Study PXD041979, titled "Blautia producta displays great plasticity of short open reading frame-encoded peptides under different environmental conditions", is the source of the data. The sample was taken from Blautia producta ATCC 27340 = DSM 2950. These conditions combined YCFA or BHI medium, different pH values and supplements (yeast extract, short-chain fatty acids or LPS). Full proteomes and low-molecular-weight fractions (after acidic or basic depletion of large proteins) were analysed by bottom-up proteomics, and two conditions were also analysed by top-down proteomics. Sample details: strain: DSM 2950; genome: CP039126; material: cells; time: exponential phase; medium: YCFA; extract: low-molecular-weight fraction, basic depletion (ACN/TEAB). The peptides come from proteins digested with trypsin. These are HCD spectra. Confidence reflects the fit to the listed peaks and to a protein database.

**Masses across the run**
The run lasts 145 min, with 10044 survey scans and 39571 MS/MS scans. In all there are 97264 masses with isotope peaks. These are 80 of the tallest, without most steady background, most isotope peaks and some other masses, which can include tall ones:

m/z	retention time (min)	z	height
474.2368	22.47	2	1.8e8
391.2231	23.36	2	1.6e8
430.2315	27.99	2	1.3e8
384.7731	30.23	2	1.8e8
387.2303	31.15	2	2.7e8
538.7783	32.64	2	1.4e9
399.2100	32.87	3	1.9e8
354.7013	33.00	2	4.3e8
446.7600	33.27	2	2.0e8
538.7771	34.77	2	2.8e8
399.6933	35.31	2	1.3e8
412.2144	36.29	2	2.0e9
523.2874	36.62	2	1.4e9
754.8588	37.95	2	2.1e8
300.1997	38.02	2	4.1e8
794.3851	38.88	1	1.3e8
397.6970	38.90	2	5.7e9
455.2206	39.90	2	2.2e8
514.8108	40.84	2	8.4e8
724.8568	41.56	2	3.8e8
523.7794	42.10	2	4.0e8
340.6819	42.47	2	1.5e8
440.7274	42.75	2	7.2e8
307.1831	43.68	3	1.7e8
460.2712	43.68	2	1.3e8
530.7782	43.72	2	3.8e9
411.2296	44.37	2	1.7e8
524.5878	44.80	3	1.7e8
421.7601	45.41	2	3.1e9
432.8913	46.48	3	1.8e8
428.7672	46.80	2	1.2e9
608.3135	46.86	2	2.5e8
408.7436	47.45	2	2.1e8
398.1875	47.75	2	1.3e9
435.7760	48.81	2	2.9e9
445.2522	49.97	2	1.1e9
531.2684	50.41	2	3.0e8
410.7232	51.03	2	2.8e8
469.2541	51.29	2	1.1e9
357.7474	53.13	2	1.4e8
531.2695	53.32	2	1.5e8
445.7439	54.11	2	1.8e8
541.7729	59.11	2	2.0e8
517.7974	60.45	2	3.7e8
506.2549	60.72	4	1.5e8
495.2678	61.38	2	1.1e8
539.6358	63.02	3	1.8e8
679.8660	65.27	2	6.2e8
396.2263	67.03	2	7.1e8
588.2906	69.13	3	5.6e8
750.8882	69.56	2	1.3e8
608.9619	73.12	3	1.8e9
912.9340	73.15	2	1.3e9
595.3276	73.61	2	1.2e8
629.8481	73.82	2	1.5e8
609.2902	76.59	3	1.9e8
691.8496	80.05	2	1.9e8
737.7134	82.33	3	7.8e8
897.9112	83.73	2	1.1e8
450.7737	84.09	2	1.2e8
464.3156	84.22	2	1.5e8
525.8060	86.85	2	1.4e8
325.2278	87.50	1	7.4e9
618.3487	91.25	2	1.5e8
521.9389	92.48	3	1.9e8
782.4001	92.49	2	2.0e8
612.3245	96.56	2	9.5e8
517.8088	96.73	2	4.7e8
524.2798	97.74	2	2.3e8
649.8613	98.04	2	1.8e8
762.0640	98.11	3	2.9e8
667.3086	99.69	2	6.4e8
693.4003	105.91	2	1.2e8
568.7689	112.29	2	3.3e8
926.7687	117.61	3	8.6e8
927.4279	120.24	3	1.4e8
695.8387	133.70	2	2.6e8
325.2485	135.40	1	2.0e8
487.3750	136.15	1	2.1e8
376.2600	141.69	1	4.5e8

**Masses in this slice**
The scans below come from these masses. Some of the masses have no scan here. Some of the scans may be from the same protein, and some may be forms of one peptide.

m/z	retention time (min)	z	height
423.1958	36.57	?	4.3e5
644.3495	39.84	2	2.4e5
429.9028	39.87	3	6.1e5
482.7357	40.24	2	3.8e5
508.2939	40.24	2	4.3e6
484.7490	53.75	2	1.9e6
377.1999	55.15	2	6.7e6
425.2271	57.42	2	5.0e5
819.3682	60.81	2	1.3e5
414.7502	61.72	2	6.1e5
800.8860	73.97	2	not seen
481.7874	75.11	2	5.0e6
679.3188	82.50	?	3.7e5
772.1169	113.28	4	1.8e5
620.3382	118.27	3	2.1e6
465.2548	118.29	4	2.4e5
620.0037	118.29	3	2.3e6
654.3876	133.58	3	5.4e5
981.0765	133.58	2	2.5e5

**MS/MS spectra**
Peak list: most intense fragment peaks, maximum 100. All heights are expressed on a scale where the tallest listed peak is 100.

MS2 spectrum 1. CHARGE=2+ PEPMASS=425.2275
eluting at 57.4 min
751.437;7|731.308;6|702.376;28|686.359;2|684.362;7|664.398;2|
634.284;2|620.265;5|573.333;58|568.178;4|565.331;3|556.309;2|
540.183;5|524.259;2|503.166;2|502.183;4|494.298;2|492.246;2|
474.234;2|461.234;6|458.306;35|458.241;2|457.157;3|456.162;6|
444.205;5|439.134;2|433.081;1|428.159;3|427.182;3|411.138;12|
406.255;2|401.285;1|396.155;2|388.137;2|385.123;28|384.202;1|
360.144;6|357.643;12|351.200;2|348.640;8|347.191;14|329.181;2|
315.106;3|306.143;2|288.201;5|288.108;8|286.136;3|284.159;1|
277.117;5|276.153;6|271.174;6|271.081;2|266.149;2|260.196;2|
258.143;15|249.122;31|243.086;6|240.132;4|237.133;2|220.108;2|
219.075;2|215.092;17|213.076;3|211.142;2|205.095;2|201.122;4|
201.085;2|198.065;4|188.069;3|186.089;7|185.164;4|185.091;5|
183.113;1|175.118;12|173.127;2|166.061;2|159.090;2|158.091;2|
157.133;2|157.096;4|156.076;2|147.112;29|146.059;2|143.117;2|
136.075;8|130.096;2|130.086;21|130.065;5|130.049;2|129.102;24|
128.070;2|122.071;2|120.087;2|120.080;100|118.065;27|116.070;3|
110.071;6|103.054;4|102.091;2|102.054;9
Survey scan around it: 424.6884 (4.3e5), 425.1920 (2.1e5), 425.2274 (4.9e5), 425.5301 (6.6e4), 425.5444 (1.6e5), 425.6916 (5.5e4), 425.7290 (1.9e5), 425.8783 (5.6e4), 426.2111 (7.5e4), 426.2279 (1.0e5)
Explained peaks: 120.080 [immonium F], 573.333 [y5], 458.306 [y4], 249.122 [a2], 702.376 [y6], 175.118 [y1], 102.054 [immonium E], 684.362 [y6-H2O], 271.174 [y2-NH3], 288.201 [y2], 277.117 [b2], 286.136 [int. DGI], 556.309 [y5-NH3], 158.091 [y1-NH3], 401.285 [y3]
Putative peptide: FEDGILR (firm, 99%)
Protein: Hsp20/alpha crystallin family protein (GXM18_01620, A0ABX6JKA7)

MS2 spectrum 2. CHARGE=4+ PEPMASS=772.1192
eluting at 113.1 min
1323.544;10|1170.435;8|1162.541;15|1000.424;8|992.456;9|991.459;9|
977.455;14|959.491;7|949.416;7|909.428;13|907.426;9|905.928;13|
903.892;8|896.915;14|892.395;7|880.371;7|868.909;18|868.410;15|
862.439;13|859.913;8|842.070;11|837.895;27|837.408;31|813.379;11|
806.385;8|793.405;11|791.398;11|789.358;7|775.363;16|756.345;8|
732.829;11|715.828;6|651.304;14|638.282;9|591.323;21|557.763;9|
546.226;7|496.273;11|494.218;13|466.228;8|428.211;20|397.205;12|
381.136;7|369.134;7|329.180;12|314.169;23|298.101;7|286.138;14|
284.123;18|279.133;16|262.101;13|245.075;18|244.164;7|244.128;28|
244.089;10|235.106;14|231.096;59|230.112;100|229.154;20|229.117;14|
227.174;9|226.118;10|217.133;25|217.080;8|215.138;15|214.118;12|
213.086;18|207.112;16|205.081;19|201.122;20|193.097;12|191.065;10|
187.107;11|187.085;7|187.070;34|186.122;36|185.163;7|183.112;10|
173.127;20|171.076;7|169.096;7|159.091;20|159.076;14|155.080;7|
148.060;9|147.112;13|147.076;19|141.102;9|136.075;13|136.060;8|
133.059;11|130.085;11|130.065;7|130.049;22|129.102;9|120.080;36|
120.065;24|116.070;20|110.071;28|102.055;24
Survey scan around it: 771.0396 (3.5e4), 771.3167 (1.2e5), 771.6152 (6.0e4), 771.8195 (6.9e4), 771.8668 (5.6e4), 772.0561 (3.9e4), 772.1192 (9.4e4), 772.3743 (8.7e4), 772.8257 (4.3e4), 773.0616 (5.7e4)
Explained peaks: 120.080 [immonium F], 187.070 [b2], 837.408 [y15^2], 110.071 [immonium H], 102.055 [immonium E], 591.323 [y5], 775.363 [y21^3], 1162.541 [y21^2], 159.076 [a2], 977.455 [y9], 286.138 [int. IGD], 896.915 [y16-H2O^2], 136.075 [immonium Y], 862.439 [y8], 905.928 [y16^2], 397.205 [int. AEPV], 791.398 [y7], 842.070 [y23^3], 557.763 [y10^2], 298.101 [b3-H2O]
Putative peptide: ADEPFSIGDLDIHPFDISHDAAEPVGYR at M+2 (good, 90%)
Protein: MBL fold metallo-hydrolase (GXM18_00650, A0ABX6J222)

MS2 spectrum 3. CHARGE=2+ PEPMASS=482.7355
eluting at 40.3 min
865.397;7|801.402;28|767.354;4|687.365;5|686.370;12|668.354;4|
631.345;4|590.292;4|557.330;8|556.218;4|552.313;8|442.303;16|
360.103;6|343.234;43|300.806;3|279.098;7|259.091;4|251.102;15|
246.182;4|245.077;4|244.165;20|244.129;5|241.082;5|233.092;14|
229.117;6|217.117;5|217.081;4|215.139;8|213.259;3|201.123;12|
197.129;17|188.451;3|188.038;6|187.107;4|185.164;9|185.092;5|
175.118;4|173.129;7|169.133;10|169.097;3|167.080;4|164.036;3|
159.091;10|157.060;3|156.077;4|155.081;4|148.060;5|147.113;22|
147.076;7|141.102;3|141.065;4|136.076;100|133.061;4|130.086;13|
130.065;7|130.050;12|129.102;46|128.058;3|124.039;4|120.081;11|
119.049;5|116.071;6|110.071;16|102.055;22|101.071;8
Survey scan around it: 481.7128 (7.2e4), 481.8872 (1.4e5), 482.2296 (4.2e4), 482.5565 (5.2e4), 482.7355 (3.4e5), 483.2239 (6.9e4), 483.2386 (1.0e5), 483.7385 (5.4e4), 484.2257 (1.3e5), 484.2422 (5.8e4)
Explained peaks: 136.076 [immonium Y], 129.102 [y1-H2O], 343.234 [y3], 801.402 [y7], 102.055 [immonium E], 147.113 [y1], 197.129 [int. VP], 442.303 [y4], 251.102 [a2], 130.086 [y1-NH3], 686.370 [y6], 169.133 [int. VP-CO], 557.330 [y5], 279.098 [b2], 360.103 [int. DED], 246.182 [y2], 668.354 [y6-H2O], 217.081 [int. DE-CO], 245.077 [int. DE]
Putative peptide: YDEDVPVK (firm, 99%)
Protein: Transcription antitermination protein NusB (nusB, A0ABX6JG57)

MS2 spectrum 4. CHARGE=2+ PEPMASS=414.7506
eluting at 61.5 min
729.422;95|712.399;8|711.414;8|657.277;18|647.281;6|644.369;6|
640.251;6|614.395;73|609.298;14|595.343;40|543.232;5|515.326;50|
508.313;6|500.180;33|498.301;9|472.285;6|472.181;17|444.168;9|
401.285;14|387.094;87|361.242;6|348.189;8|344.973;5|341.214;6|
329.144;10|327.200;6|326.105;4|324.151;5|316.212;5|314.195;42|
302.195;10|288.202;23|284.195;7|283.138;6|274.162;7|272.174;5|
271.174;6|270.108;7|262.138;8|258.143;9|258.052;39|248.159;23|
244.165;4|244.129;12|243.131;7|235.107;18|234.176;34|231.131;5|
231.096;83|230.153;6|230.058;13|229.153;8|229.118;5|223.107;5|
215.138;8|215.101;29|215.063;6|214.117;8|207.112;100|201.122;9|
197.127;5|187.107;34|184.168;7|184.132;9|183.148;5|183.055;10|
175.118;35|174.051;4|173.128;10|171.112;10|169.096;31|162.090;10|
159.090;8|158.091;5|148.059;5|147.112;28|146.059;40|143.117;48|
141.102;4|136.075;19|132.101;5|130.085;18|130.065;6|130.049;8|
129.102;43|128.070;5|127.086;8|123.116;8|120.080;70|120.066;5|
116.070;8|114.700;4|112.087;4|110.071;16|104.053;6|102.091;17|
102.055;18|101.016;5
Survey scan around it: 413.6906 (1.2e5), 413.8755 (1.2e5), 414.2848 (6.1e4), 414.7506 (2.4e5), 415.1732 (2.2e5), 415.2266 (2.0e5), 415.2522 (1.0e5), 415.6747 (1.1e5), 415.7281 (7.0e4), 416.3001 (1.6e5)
Explained peaks: 729.422 [y6], 614.395 [y5], 515.326 [y4], 175.118 [y1], 187.107 [a2], 215.101 [b2], 288.202 [y2], 401.285 [y3], 329.144 [int. DVN], 498.301 [y4-NH3], 712.399 [y6-NH3], 711.414 [y6-H2O], 341.214 [int. NIL], 271.174 [y2-NH3], 327.200 [int. VNI], 158.091 [y1-NH3], 112.087 [immonium R-NH3]
Putative peptide: VDVNILR (firm, 99%)
Protein: Transcription antitermination protein NusB (nusB, A0ABX6JG57)

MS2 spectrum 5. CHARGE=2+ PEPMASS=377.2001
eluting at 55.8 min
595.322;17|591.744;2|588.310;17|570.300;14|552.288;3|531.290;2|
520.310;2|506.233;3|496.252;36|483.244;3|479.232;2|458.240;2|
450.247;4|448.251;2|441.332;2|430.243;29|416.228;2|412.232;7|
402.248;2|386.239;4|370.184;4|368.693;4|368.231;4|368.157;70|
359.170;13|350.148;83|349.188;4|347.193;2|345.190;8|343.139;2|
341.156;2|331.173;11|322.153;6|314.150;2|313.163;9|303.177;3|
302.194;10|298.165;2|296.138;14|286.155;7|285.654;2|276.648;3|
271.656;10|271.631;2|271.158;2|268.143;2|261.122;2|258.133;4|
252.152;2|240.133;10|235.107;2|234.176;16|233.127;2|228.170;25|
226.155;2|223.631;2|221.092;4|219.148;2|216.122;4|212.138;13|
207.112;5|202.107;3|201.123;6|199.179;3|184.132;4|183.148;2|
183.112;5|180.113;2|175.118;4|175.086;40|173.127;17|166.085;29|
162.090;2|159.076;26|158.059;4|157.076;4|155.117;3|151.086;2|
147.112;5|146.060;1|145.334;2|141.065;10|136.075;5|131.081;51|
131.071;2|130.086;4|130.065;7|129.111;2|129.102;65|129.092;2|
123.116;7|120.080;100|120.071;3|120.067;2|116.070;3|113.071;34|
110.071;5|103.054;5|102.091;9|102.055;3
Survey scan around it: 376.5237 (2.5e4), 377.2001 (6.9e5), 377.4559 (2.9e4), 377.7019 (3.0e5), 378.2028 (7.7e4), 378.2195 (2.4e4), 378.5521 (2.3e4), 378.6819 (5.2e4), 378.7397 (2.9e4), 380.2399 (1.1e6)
Explained peaks: none
Putative peptide: not identified

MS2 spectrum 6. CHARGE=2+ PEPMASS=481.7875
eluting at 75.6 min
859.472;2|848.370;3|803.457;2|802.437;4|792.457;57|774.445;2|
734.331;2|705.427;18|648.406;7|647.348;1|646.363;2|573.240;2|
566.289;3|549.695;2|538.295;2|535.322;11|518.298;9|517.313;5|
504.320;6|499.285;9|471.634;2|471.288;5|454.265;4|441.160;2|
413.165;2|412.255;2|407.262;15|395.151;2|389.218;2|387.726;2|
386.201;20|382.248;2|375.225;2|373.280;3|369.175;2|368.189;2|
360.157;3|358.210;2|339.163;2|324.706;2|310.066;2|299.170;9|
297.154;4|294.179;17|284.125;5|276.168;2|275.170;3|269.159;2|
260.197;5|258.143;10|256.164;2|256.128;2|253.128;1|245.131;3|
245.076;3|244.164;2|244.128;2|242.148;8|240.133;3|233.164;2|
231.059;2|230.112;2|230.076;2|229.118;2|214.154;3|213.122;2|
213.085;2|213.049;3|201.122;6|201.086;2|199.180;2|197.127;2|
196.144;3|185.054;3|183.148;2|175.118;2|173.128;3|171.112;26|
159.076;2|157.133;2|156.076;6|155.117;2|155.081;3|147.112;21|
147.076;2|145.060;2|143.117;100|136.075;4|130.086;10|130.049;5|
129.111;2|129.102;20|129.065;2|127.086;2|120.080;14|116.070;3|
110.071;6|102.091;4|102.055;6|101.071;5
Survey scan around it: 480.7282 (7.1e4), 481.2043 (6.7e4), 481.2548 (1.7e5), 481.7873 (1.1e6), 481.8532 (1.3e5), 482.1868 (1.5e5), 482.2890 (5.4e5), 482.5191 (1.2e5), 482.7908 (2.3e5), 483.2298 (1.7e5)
Explained peaks: 143.117 [a2], 792.457 [y7], 171.112 [b2], 147.112 [y1], 129.102 [y1-H2O], 386.201 [int. SGIQ], 705.427 [y6], 294.179 [y2], 407.262 [y3], 120.080 [immonium F], 535.322 [y4], 258.143 [b3], 130.086 [y1-NH3], 518.298 [y4-NH3], 299.170 [int. GIQ], 242.148 [int. IQ], 648.406 [y5], 201.122 [int. LS], 101.071 [immonium Q], 517.313 [y4-H2O], 297.154 [b4-H2O], 173.128 [int. LS-CO], 240.133 [b3-H2O], 214.154 [int. IQ-CO], 145.060 [int. SG], 774.445 [y7-H2O], 538.295 [b6-H2O], 276.168 [y2-H2O], 412.255 [int. GIQI], 389.218 [int. QIF], 387.726 [y7-H2O^2], 324.706 [y5^2]
Putative peptide: GLSGIQIFK (firm, 99%)
Protein: Acetyl-CoA decarbonylase/synthase complex subunit gamma (GXM18_01140, A0ABX6J2B2)

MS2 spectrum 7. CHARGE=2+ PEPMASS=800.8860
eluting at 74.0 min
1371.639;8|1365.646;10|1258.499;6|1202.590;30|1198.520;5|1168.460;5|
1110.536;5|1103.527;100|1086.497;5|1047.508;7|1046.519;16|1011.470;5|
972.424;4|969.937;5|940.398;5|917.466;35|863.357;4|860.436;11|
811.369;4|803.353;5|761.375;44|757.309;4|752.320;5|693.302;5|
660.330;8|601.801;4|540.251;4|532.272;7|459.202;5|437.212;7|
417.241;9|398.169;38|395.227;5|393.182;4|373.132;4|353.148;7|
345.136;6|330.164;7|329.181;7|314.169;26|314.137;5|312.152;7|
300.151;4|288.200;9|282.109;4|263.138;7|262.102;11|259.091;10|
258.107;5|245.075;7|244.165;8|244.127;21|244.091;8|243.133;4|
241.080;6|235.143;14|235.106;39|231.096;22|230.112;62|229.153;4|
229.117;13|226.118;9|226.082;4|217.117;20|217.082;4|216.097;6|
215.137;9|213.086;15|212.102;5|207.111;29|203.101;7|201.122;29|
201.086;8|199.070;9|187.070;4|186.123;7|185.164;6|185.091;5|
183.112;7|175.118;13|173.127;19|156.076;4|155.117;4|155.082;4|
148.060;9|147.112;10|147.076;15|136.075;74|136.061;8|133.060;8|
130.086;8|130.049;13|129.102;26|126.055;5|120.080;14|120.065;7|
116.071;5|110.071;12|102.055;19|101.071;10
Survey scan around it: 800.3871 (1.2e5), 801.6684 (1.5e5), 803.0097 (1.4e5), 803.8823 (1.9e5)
Explained peaks: 1103.527 [y10], 136.075 [immonium Y], 230.112 [int. TQ], 761.375 [y6], 235.106 [b2], 398.169 [b3], 917.466 [y8], 1202.590 [y11], 201.122 [int. VT], 207.111 [a2], 173.127 [int. VT-CO], 102.055 [immonium E], 1046.519 [y9], 120.080 [immonium F], 235.143 [int. YV-CO], 175.118 [y1], 860.436 [y7], 1365.646 [y12], 101.071 [immonium Q], 288.200 [y2], 417.241 [y3], 215.137 [int. EI-CO], 244.091 [int. QD], 660.330 [y5], 245.075 [int. DE], 263.138 [int. YV], 532.272 [y4], 183.112 [int. VT-H2O], 329.181 [int. VTQ], 345.136 [int. TQD], 216.097 [int. QD-CO], 212.102 [int. TQ-H2O], 1086.497 [y10-NH3], 187.070 [int. GE], 243.133 [int. EI], 217.082 [int. DE-CO], 601.801 [y11^2], 373.132 [int. QDE]
Putative peptide: SFYVGEGVTQDEIR at M+1 (firm, 99%)
Protein: Hsp20/alpha crystallin family protein (GXM18_01620, A0ABX6JKA7)

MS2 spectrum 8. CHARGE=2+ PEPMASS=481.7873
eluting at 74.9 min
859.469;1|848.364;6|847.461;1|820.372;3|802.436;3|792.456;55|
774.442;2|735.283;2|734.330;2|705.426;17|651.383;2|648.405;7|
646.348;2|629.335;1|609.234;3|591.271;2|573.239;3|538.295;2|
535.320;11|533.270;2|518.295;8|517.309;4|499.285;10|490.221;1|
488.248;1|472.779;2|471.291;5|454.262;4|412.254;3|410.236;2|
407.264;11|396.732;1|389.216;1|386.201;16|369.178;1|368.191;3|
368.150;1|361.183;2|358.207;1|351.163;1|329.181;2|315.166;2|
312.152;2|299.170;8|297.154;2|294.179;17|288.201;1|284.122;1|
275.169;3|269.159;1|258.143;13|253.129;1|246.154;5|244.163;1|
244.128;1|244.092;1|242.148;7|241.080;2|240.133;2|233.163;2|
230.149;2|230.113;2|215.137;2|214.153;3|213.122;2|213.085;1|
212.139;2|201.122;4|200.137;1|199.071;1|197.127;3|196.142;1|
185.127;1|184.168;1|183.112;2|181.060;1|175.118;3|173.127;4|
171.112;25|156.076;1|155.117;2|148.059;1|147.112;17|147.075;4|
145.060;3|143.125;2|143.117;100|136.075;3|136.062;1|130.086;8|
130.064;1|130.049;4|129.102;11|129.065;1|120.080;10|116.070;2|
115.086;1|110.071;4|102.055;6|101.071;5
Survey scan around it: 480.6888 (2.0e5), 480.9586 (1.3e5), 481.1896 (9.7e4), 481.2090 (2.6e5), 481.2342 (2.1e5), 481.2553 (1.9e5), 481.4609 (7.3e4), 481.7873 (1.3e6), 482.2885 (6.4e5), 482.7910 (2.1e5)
Same precursor as scan 6. Recurring here: that scan's b3, y1, y2, y3, y4, y5, y6 and y7.
Explained peaks: 143.117 [a2], 792.456 [y7], 171.112 [b2], 705.426 [y6], 294.179 [y2], 147.112 [y1], 386.201 [int. SGIQ], 258.143 [b3], 535.320 [y4], 129.102 [y1-H2O], 407.264 [y3], 120.080 [immonium F], 299.170 [int. GIQ], 518.295 [y4-NH3], 130.086 [y1-NH3], 242.148 [int. IQ], 648.405 [y5], 101.071 [immonium Q], 173.127 [int. LS-CO], 201.122 [int. LS], 517.309 [y4-H2O], 145.060 [int. SG], 412.254 [int. GIQI], 214.153 [int. IQ-CO], 297.154 [b4-H2O], 240.133 [b3-H2O], 183.112 [int. LS-H2O], 774.442 [y7-H2O], 315.166 [b4], 230.149 [a3], 410.236 [b5-H2O], 538.295 [b6-H2O], 651.383 [b7-H2O], 472.779 [parent-H2O^2], 389.216 [int. QIF], 396.732 [y7^2]
Putative peptide: GLSGIQIFK (firm, 99%)
Protein: Acetyl-CoA decarbonylase/synthase complex subunit gamma (GXM18_01140, A0ABX6J2B2)

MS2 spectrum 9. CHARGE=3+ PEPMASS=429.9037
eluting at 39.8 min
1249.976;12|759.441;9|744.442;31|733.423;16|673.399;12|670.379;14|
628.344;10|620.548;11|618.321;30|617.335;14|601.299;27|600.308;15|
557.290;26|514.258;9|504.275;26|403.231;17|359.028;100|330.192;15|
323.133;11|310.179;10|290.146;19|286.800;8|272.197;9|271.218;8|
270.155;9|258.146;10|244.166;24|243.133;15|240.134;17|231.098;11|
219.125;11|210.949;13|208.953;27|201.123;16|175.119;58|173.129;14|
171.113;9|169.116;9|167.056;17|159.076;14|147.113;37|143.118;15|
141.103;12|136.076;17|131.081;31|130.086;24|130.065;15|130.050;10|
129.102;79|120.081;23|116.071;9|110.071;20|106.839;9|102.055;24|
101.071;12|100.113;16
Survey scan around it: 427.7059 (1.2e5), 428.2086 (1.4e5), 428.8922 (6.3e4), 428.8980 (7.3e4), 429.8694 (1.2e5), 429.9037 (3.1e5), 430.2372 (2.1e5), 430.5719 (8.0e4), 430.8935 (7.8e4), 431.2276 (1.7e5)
Explained peaks: 175.119 [y1], 618.321 [y5], 601.299 [y5-NH3], 557.290 [b5], 504.275 [y4], 102.055 [immonium E], 290.146 [y2], 403.231 [y3], 600.308 [y5-H2O], 670.379 [b6]
Putative peptide: KIEEGLNTIDR (good, 95%)
Protein: MBL fold metallo-hydrolase (GXM18_00650, A0ABX6J222)

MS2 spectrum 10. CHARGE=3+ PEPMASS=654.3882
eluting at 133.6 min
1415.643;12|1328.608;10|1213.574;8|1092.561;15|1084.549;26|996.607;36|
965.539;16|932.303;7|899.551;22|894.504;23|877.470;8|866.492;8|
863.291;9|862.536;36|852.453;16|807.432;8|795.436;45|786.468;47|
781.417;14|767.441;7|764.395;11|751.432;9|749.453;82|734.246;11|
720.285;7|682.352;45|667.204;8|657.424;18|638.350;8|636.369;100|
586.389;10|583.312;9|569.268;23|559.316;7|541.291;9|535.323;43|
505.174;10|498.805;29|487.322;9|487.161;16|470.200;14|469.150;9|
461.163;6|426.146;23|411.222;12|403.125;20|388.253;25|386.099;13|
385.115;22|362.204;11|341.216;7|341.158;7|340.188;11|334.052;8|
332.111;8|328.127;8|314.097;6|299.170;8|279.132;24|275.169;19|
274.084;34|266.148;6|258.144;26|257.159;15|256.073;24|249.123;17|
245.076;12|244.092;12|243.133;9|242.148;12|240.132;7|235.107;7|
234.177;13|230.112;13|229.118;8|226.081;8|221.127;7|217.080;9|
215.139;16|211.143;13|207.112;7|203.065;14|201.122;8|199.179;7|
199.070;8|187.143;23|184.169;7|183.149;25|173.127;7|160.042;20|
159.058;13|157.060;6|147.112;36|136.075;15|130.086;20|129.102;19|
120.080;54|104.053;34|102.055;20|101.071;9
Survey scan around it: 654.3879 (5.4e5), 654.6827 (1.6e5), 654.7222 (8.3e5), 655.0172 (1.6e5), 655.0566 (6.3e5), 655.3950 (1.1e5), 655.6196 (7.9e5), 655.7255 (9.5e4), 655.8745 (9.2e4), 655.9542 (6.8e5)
Explained peaks: 786.468 [y7], 795.436 [b7], 682.352 [b6], 996.607 [y9], 147.112 [y1], 498.805 [y9^2], 183.149 [a2], 569.268 [int. PGWEV], 894.504 [b8], 899.551 [y8], 102.055 [immonium E], 130.086 [y1-NH3], 129.102 [y1-H2O], 657.424 [y6], 965.539 [b9], 470.200 [int. PGWE], 211.143 [b2], 411.222 [int. APLE], 340.188 [int. PLE], 586.389 [y5], 487.322 [y4], 101.071 [immonium Q], 638.350 [int. PLEAVQ], 299.170 [int. AVQ], 341.158 [int. PGW], 341.216 [int. VQL], 767.441 [a7]
Putative peptide: LPGWEVIVAPLEAVQLVK (firm, 99%)
Protein: Acetyl-CoA decarbonylase/synthase complex subunit gamma (GXM18_01140, A0ABX6J2B2)

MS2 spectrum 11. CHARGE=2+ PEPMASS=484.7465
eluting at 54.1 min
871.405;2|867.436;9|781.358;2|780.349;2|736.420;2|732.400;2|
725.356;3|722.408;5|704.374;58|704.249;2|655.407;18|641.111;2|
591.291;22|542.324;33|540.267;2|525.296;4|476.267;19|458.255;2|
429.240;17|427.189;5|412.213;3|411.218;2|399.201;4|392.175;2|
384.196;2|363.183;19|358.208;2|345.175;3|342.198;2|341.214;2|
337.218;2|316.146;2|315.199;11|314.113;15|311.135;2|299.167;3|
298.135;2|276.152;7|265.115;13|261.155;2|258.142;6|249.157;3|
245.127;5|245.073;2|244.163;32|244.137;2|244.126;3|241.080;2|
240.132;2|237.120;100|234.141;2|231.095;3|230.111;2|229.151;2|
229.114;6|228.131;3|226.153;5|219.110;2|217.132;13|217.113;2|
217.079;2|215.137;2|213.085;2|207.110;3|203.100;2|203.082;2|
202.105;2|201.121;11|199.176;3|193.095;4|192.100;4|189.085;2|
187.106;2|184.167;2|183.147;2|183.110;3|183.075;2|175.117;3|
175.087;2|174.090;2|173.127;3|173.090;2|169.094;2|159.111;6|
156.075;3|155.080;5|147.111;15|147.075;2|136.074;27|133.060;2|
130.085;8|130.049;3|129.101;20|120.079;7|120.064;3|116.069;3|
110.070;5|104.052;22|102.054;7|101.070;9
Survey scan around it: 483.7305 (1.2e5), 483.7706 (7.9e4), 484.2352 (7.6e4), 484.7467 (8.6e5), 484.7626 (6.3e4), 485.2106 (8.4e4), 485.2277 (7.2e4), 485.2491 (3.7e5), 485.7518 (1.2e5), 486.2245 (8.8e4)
Explained peaks: 237.120 [a2], 704.374 [y6], 136.074 [immonium Y], 591.291 [y5], 129.101 [y1-H2O], 363.183 [y3], 476.267 [y4], 147.111 [y1], 265.115 [b2], 201.121 [int. IS], 867.436 [y7], 130.085 [y1-NH3], 102.054 [immonium E], 276.152 [y2], 258.142 [y2-H2O], 229.114 [int. LD], 183.110 [int. IS-H2O], 173.127 [int. IS-CO], 345.175 [y3-H2O], 316.146 [int. DIS], 458.255 [y4-H2O], 217.079 [int. SE], 298.135 [int. DIS-H2O], 342.198 [int. LDI], 189.085 [int. SE-CO], 392.175 [int. YLD]
Putative peptide: TYLDISEK (good, 90%)
Protein: TrpR YerC/YecD (GXM18_21340, A0ABX6JGN9)

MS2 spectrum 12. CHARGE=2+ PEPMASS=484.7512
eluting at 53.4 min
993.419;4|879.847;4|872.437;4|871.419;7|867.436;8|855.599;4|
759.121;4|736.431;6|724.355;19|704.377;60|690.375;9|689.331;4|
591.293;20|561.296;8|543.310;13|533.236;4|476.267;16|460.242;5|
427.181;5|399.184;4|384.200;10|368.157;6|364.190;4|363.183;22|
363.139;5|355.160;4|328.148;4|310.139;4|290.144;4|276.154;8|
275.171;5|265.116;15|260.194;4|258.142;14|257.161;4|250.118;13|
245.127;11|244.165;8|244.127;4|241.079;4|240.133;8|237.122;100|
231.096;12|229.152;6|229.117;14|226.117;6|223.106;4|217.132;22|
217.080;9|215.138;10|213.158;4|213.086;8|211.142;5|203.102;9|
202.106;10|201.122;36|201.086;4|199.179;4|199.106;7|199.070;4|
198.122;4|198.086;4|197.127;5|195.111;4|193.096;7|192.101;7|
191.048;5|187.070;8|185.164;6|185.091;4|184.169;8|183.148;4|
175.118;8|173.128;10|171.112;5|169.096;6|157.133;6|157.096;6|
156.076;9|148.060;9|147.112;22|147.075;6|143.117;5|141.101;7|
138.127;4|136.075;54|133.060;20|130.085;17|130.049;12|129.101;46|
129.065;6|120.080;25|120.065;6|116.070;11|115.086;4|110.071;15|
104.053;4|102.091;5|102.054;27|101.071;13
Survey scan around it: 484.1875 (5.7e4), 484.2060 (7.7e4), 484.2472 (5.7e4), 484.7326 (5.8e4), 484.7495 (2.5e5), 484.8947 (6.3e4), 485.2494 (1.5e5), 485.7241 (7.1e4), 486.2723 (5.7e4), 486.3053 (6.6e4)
The same precursor as scan 11. Shared peaks include scan 11's b2, y1, y2, y3, y4, y5, y6 and y7.
Explained peaks: 237.122 [a2], 704.377 [y6], 136.075 [immonium Y], 129.101 [y1-H2O], 102.054 [immonium E], 147.112 [y1], 363.183 [y3], 591.293 [y5], 130.085 [y1-NH3], 476.267 [y4], 265.116 [b2], 258.142 [y2-H2O], 867.436 [y7], 276.154 [y2]
Putative peptide: TYLDISEK (firm, 99%)
Protein: TrpR YerC/YecD (GXM18_21340, A0ABX6JGN9)

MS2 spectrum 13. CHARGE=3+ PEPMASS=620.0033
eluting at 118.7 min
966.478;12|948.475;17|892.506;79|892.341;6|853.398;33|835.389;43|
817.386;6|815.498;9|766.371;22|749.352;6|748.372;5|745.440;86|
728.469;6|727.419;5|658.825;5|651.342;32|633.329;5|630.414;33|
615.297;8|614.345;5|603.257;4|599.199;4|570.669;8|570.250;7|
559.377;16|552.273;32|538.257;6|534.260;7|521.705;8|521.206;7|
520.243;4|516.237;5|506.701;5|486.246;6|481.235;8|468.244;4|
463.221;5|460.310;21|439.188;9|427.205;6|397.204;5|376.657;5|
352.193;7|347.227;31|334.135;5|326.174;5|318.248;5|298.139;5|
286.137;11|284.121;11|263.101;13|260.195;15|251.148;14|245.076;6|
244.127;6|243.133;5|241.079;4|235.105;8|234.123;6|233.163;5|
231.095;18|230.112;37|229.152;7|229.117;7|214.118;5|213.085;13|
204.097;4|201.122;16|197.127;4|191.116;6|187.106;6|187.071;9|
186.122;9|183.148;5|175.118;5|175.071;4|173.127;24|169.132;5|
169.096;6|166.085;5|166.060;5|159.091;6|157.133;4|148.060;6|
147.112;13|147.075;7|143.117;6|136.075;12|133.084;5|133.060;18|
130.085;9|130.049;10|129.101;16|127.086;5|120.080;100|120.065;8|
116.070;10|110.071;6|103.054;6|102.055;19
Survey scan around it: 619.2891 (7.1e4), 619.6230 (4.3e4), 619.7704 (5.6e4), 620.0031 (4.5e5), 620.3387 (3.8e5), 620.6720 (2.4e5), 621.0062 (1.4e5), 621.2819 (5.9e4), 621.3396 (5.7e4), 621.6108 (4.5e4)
Explained peaks: 120.080 [immonium F], 745.440 [y7], 892.506 [y8], 835.389 [b8-H2O], 853.398 [b8], 630.414 [y6], 552.273 [b5], 651.342 [b6], 347.227 [y3], 173.127 [int. SL-CO], 766.371 [b7], 460.310 [y4], 102.055 [immonium E], 231.095 [int. TE], 948.475 [b9-H2O], 201.122 [int. SL], 559.377 [y5], 129.101 [y1-H2O], 260.195 [y2], 251.148 [b2], 263.101 [int. FD], 147.112 [y1], 213.085 [int. TE-H2O], 966.478 [b9], 286.137 [int. AVD], 187.071 [int. DA], 130.085 [y1-NH3], 439.188 [int. HTEA], 481.235 [b4], 235.105 [int. FD-CO], 352.193 [b3], 534.260 [b5-H2O], 110.071 [immonium H], 427.205 [b8^2], 727.419 [y7-H2O], 334.135 [int. FDA], 633.329 [b6-H2O], 326.174 [b6^2], 463.221 [b4-H2O]
Putative peptide: IHTEAVDSLFDAVLSLK (firm, 99%)
Protein: TrpR YerC/YecD (GXM18_21340, A0ABX6JGN9)

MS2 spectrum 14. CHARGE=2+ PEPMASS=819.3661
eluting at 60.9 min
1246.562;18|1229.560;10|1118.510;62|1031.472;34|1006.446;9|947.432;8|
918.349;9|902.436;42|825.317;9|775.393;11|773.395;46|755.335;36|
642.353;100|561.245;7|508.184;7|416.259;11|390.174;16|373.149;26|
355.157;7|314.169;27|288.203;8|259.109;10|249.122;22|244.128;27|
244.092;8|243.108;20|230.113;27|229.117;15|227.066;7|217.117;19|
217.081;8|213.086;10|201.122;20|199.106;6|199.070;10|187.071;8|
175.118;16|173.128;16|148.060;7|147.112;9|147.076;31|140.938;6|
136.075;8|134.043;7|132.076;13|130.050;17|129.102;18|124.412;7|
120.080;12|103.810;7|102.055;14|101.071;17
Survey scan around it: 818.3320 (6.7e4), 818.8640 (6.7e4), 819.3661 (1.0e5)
Explained peaks: 642.353 [y5], 1118.510 [y9], 773.395 [y6], 902.436 [y7], 1031.472 [y8], 373.149 [b3-H2O], 249.122 [a2], 243.108 [int. NQ], 1246.562 [y10], 101.071 [immonium Q], 175.118 [y1], 390.174 [int. FNQ], 102.055 [a1], 120.080 [immonium F], 416.259 [y3], 259.109 [b2-H2O], 199.070 [int. SE-H2O], 217.081 [int. SE], 288.203 [y2], 355.157 [int. PEQ]
Putative peptide: EFNQSEEMPEQIR at M+1 (firm, 99%)
Protein: Transcription antitermination protein NusB (nusB, A0ABX6JG57)

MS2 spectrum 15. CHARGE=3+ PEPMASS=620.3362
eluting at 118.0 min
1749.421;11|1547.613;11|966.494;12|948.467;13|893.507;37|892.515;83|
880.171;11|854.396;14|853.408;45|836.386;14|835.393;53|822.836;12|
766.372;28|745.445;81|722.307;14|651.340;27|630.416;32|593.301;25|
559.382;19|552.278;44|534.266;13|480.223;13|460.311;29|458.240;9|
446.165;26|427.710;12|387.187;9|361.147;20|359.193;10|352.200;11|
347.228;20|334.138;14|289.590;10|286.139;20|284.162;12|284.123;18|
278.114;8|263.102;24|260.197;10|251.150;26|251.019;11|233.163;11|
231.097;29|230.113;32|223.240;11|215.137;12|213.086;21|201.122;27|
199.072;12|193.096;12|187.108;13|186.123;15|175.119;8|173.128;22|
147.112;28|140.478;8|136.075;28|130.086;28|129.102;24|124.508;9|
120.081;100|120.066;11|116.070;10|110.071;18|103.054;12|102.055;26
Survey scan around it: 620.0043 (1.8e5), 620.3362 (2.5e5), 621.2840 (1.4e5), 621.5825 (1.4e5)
Explained peaks: 120.081 [immonium F], 892.515 [y8], 745.445 [y7], 835.393 [b8-H2O], 853.408 [b8], 552.278 [b5], 630.416 [y6], 460.311 [y4], 231.097 [int. TE], 766.372 [b7], 147.112 [y1], 130.086 [y1-NH3], 651.340 [b6], 201.122 [int. SL], 102.055 [immonium E], 251.150 [b2], 263.102 [int. FD], 129.102 [y1-H2O], 173.128 [int. SL-CO], 213.086 [int. TE-H2O], 347.228 [y3], 286.139 [int. AVD], 559.382 [y5], 110.071 [immonium H], 334.138 [int. FDA], 534.266 [b5-H2O], 948.467 [b9-H2O], 966.494 [b9], 352.200 [b3], 260.197 [y2]
Putative peptide: IHTEAVDSLFDAVLSLK at M+1 (firm, 99%)
Protein: TrpR YerC/YecD (GXM18_21340, A0ABX6JGN9)

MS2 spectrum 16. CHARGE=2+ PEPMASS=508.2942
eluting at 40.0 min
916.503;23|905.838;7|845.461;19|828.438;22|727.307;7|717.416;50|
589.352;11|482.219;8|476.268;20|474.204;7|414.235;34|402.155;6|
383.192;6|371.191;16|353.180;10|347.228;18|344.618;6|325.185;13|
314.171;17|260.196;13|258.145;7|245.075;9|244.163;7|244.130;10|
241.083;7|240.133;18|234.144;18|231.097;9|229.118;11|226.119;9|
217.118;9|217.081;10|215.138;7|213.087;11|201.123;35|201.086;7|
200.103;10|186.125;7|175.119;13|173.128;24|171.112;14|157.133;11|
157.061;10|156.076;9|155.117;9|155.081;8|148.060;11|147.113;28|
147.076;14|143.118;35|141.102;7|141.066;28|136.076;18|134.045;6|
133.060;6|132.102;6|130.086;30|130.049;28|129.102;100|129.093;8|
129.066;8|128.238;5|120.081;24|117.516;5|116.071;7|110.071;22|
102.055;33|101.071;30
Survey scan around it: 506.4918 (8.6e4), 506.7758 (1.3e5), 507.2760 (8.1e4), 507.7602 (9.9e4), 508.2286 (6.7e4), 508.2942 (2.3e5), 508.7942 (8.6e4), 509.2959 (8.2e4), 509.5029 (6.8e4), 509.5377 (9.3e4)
Explained peaks: 129.102 [y1-H2O], 717.416 [y7], 143.118 [a2], 414.235 [y8-H2O^2], 102.055 [immonium E], 101.071 [immonium Q], 130.086 [y1-NH3], 147.113 [y1], 916.503 [y9], 828.438 [y8-NH3], 476.268 [y4], 845.461 [y8], 234.144 [y2], 347.228 [y3], 314.171 [int. ALE], 371.191 [int. GALE], 171.112 [b2], 589.352 [y5], 217.118 [y2-NH3]
Putative peptide: VAQGALEISK (firm, 99%)
Protein: Acetyl-CoA decarbonylase/synthase complex subunit gamma (GXM18_01140, A0ABX6J2B2)

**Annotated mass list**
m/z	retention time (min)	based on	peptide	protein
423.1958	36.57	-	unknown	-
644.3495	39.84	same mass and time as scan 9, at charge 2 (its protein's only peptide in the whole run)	KIEEGLNTIDR	MBL fold metallo-hydrolase (A0ABX6J222) (rests on one peptide)
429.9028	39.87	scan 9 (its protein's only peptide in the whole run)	KIEEGLNTIDR	MBL fold metallo-hydrolase (A0ABX6J222) (rests on one peptide)
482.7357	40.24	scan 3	YDEDVPVK	nusB
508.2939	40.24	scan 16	VAQGALEISK	Acetyl-CoA decarbonylase/synthase complex subunit gamma (A0ABX6J2B2)
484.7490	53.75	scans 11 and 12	TYLDISEK	TrpR YerC/YecD (A0ABX6JGN9)
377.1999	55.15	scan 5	unknown	-
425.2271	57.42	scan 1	FEDGILR	Hsp20/alpha crystallin family protein (A0ABX6JKA7)
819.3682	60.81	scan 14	EFNQSEEMPEQIR at M+1	nusB
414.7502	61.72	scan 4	VDVNILR	nusB
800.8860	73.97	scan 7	SFYVGEGVTQDEIR at M+1	Hsp20/alpha crystallin family protein (A0ABX6JKA7)
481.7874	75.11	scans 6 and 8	GLSGIQIFK	Acetyl-CoA decarbonylase/synthase complex subunit gamma (A0ABX6J2B2)
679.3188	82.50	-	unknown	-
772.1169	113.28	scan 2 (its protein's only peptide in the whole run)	ADEPFSIGDLDIHPFDISHDAAEPVGYR at M+2	MBL fold metallo-hydrolase (A0ABX6J222) (rests on one peptide)
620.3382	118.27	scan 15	IHTEAVDSLFDAVLSLK at M+1	TrpR YerC/YecD (A0ABX6JGN9)
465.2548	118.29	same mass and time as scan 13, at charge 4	IHTEAVDSLFDAVLSLK	TrpR YerC/YecD (A0ABX6JGN9)
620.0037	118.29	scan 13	IHTEAVDSLFDAVLSLK	TrpR YerC/YecD (A0ABX6JGN9)
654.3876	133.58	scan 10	LPGWEVIVAPLEAVQLVK	Acetyl-CoA decarbonylase/synthase complex subunit gamma (A0ABX6J2B2)
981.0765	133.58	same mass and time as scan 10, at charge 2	LPGWEVIVAPLEAVQLVK	Acetyl-CoA decarbonylase/synthase complex subunit gamma (A0ABX6J2B2)

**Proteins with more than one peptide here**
- Scans 1 and 7: 2 peptides of Hsp20/alpha crystallin family protein (GXM18_01620, A0ABX6JKA7). These scans cover residues 104-117 and 120-126 of its 147 residues.
- Scans 2 and 9: 2 peptides of MBL fold metallo-hydrolase (GXM18_00650, A0ABX6J222). These scans cover residues 34-44 and 105-132 of its 265 residues.
- Scans 3, 4 and 14: 3 peptides of Transcription antitermination protein NusB (nusB, A0ABX6JG57). These scans cover residues 18-30, 80-86 and 94-101 of its 135 residues.
- Scans 6, 8, 10 and 16: 3 peptides of Acetyl-CoA decarbonylase/synthase complex subunit gamma (GXM18_01140, A0ABX6J2B2). These scans cover residues 2-10, 32-41 and 424-441 of its 448 residues.
- Scans 11, 12, 13 and 15: 2 peptides of TrpR YerC/YecD (GXM18_21340, A0ABX6JGN9). These scans cover residues 5-21 and 57-64 of its 102 residues.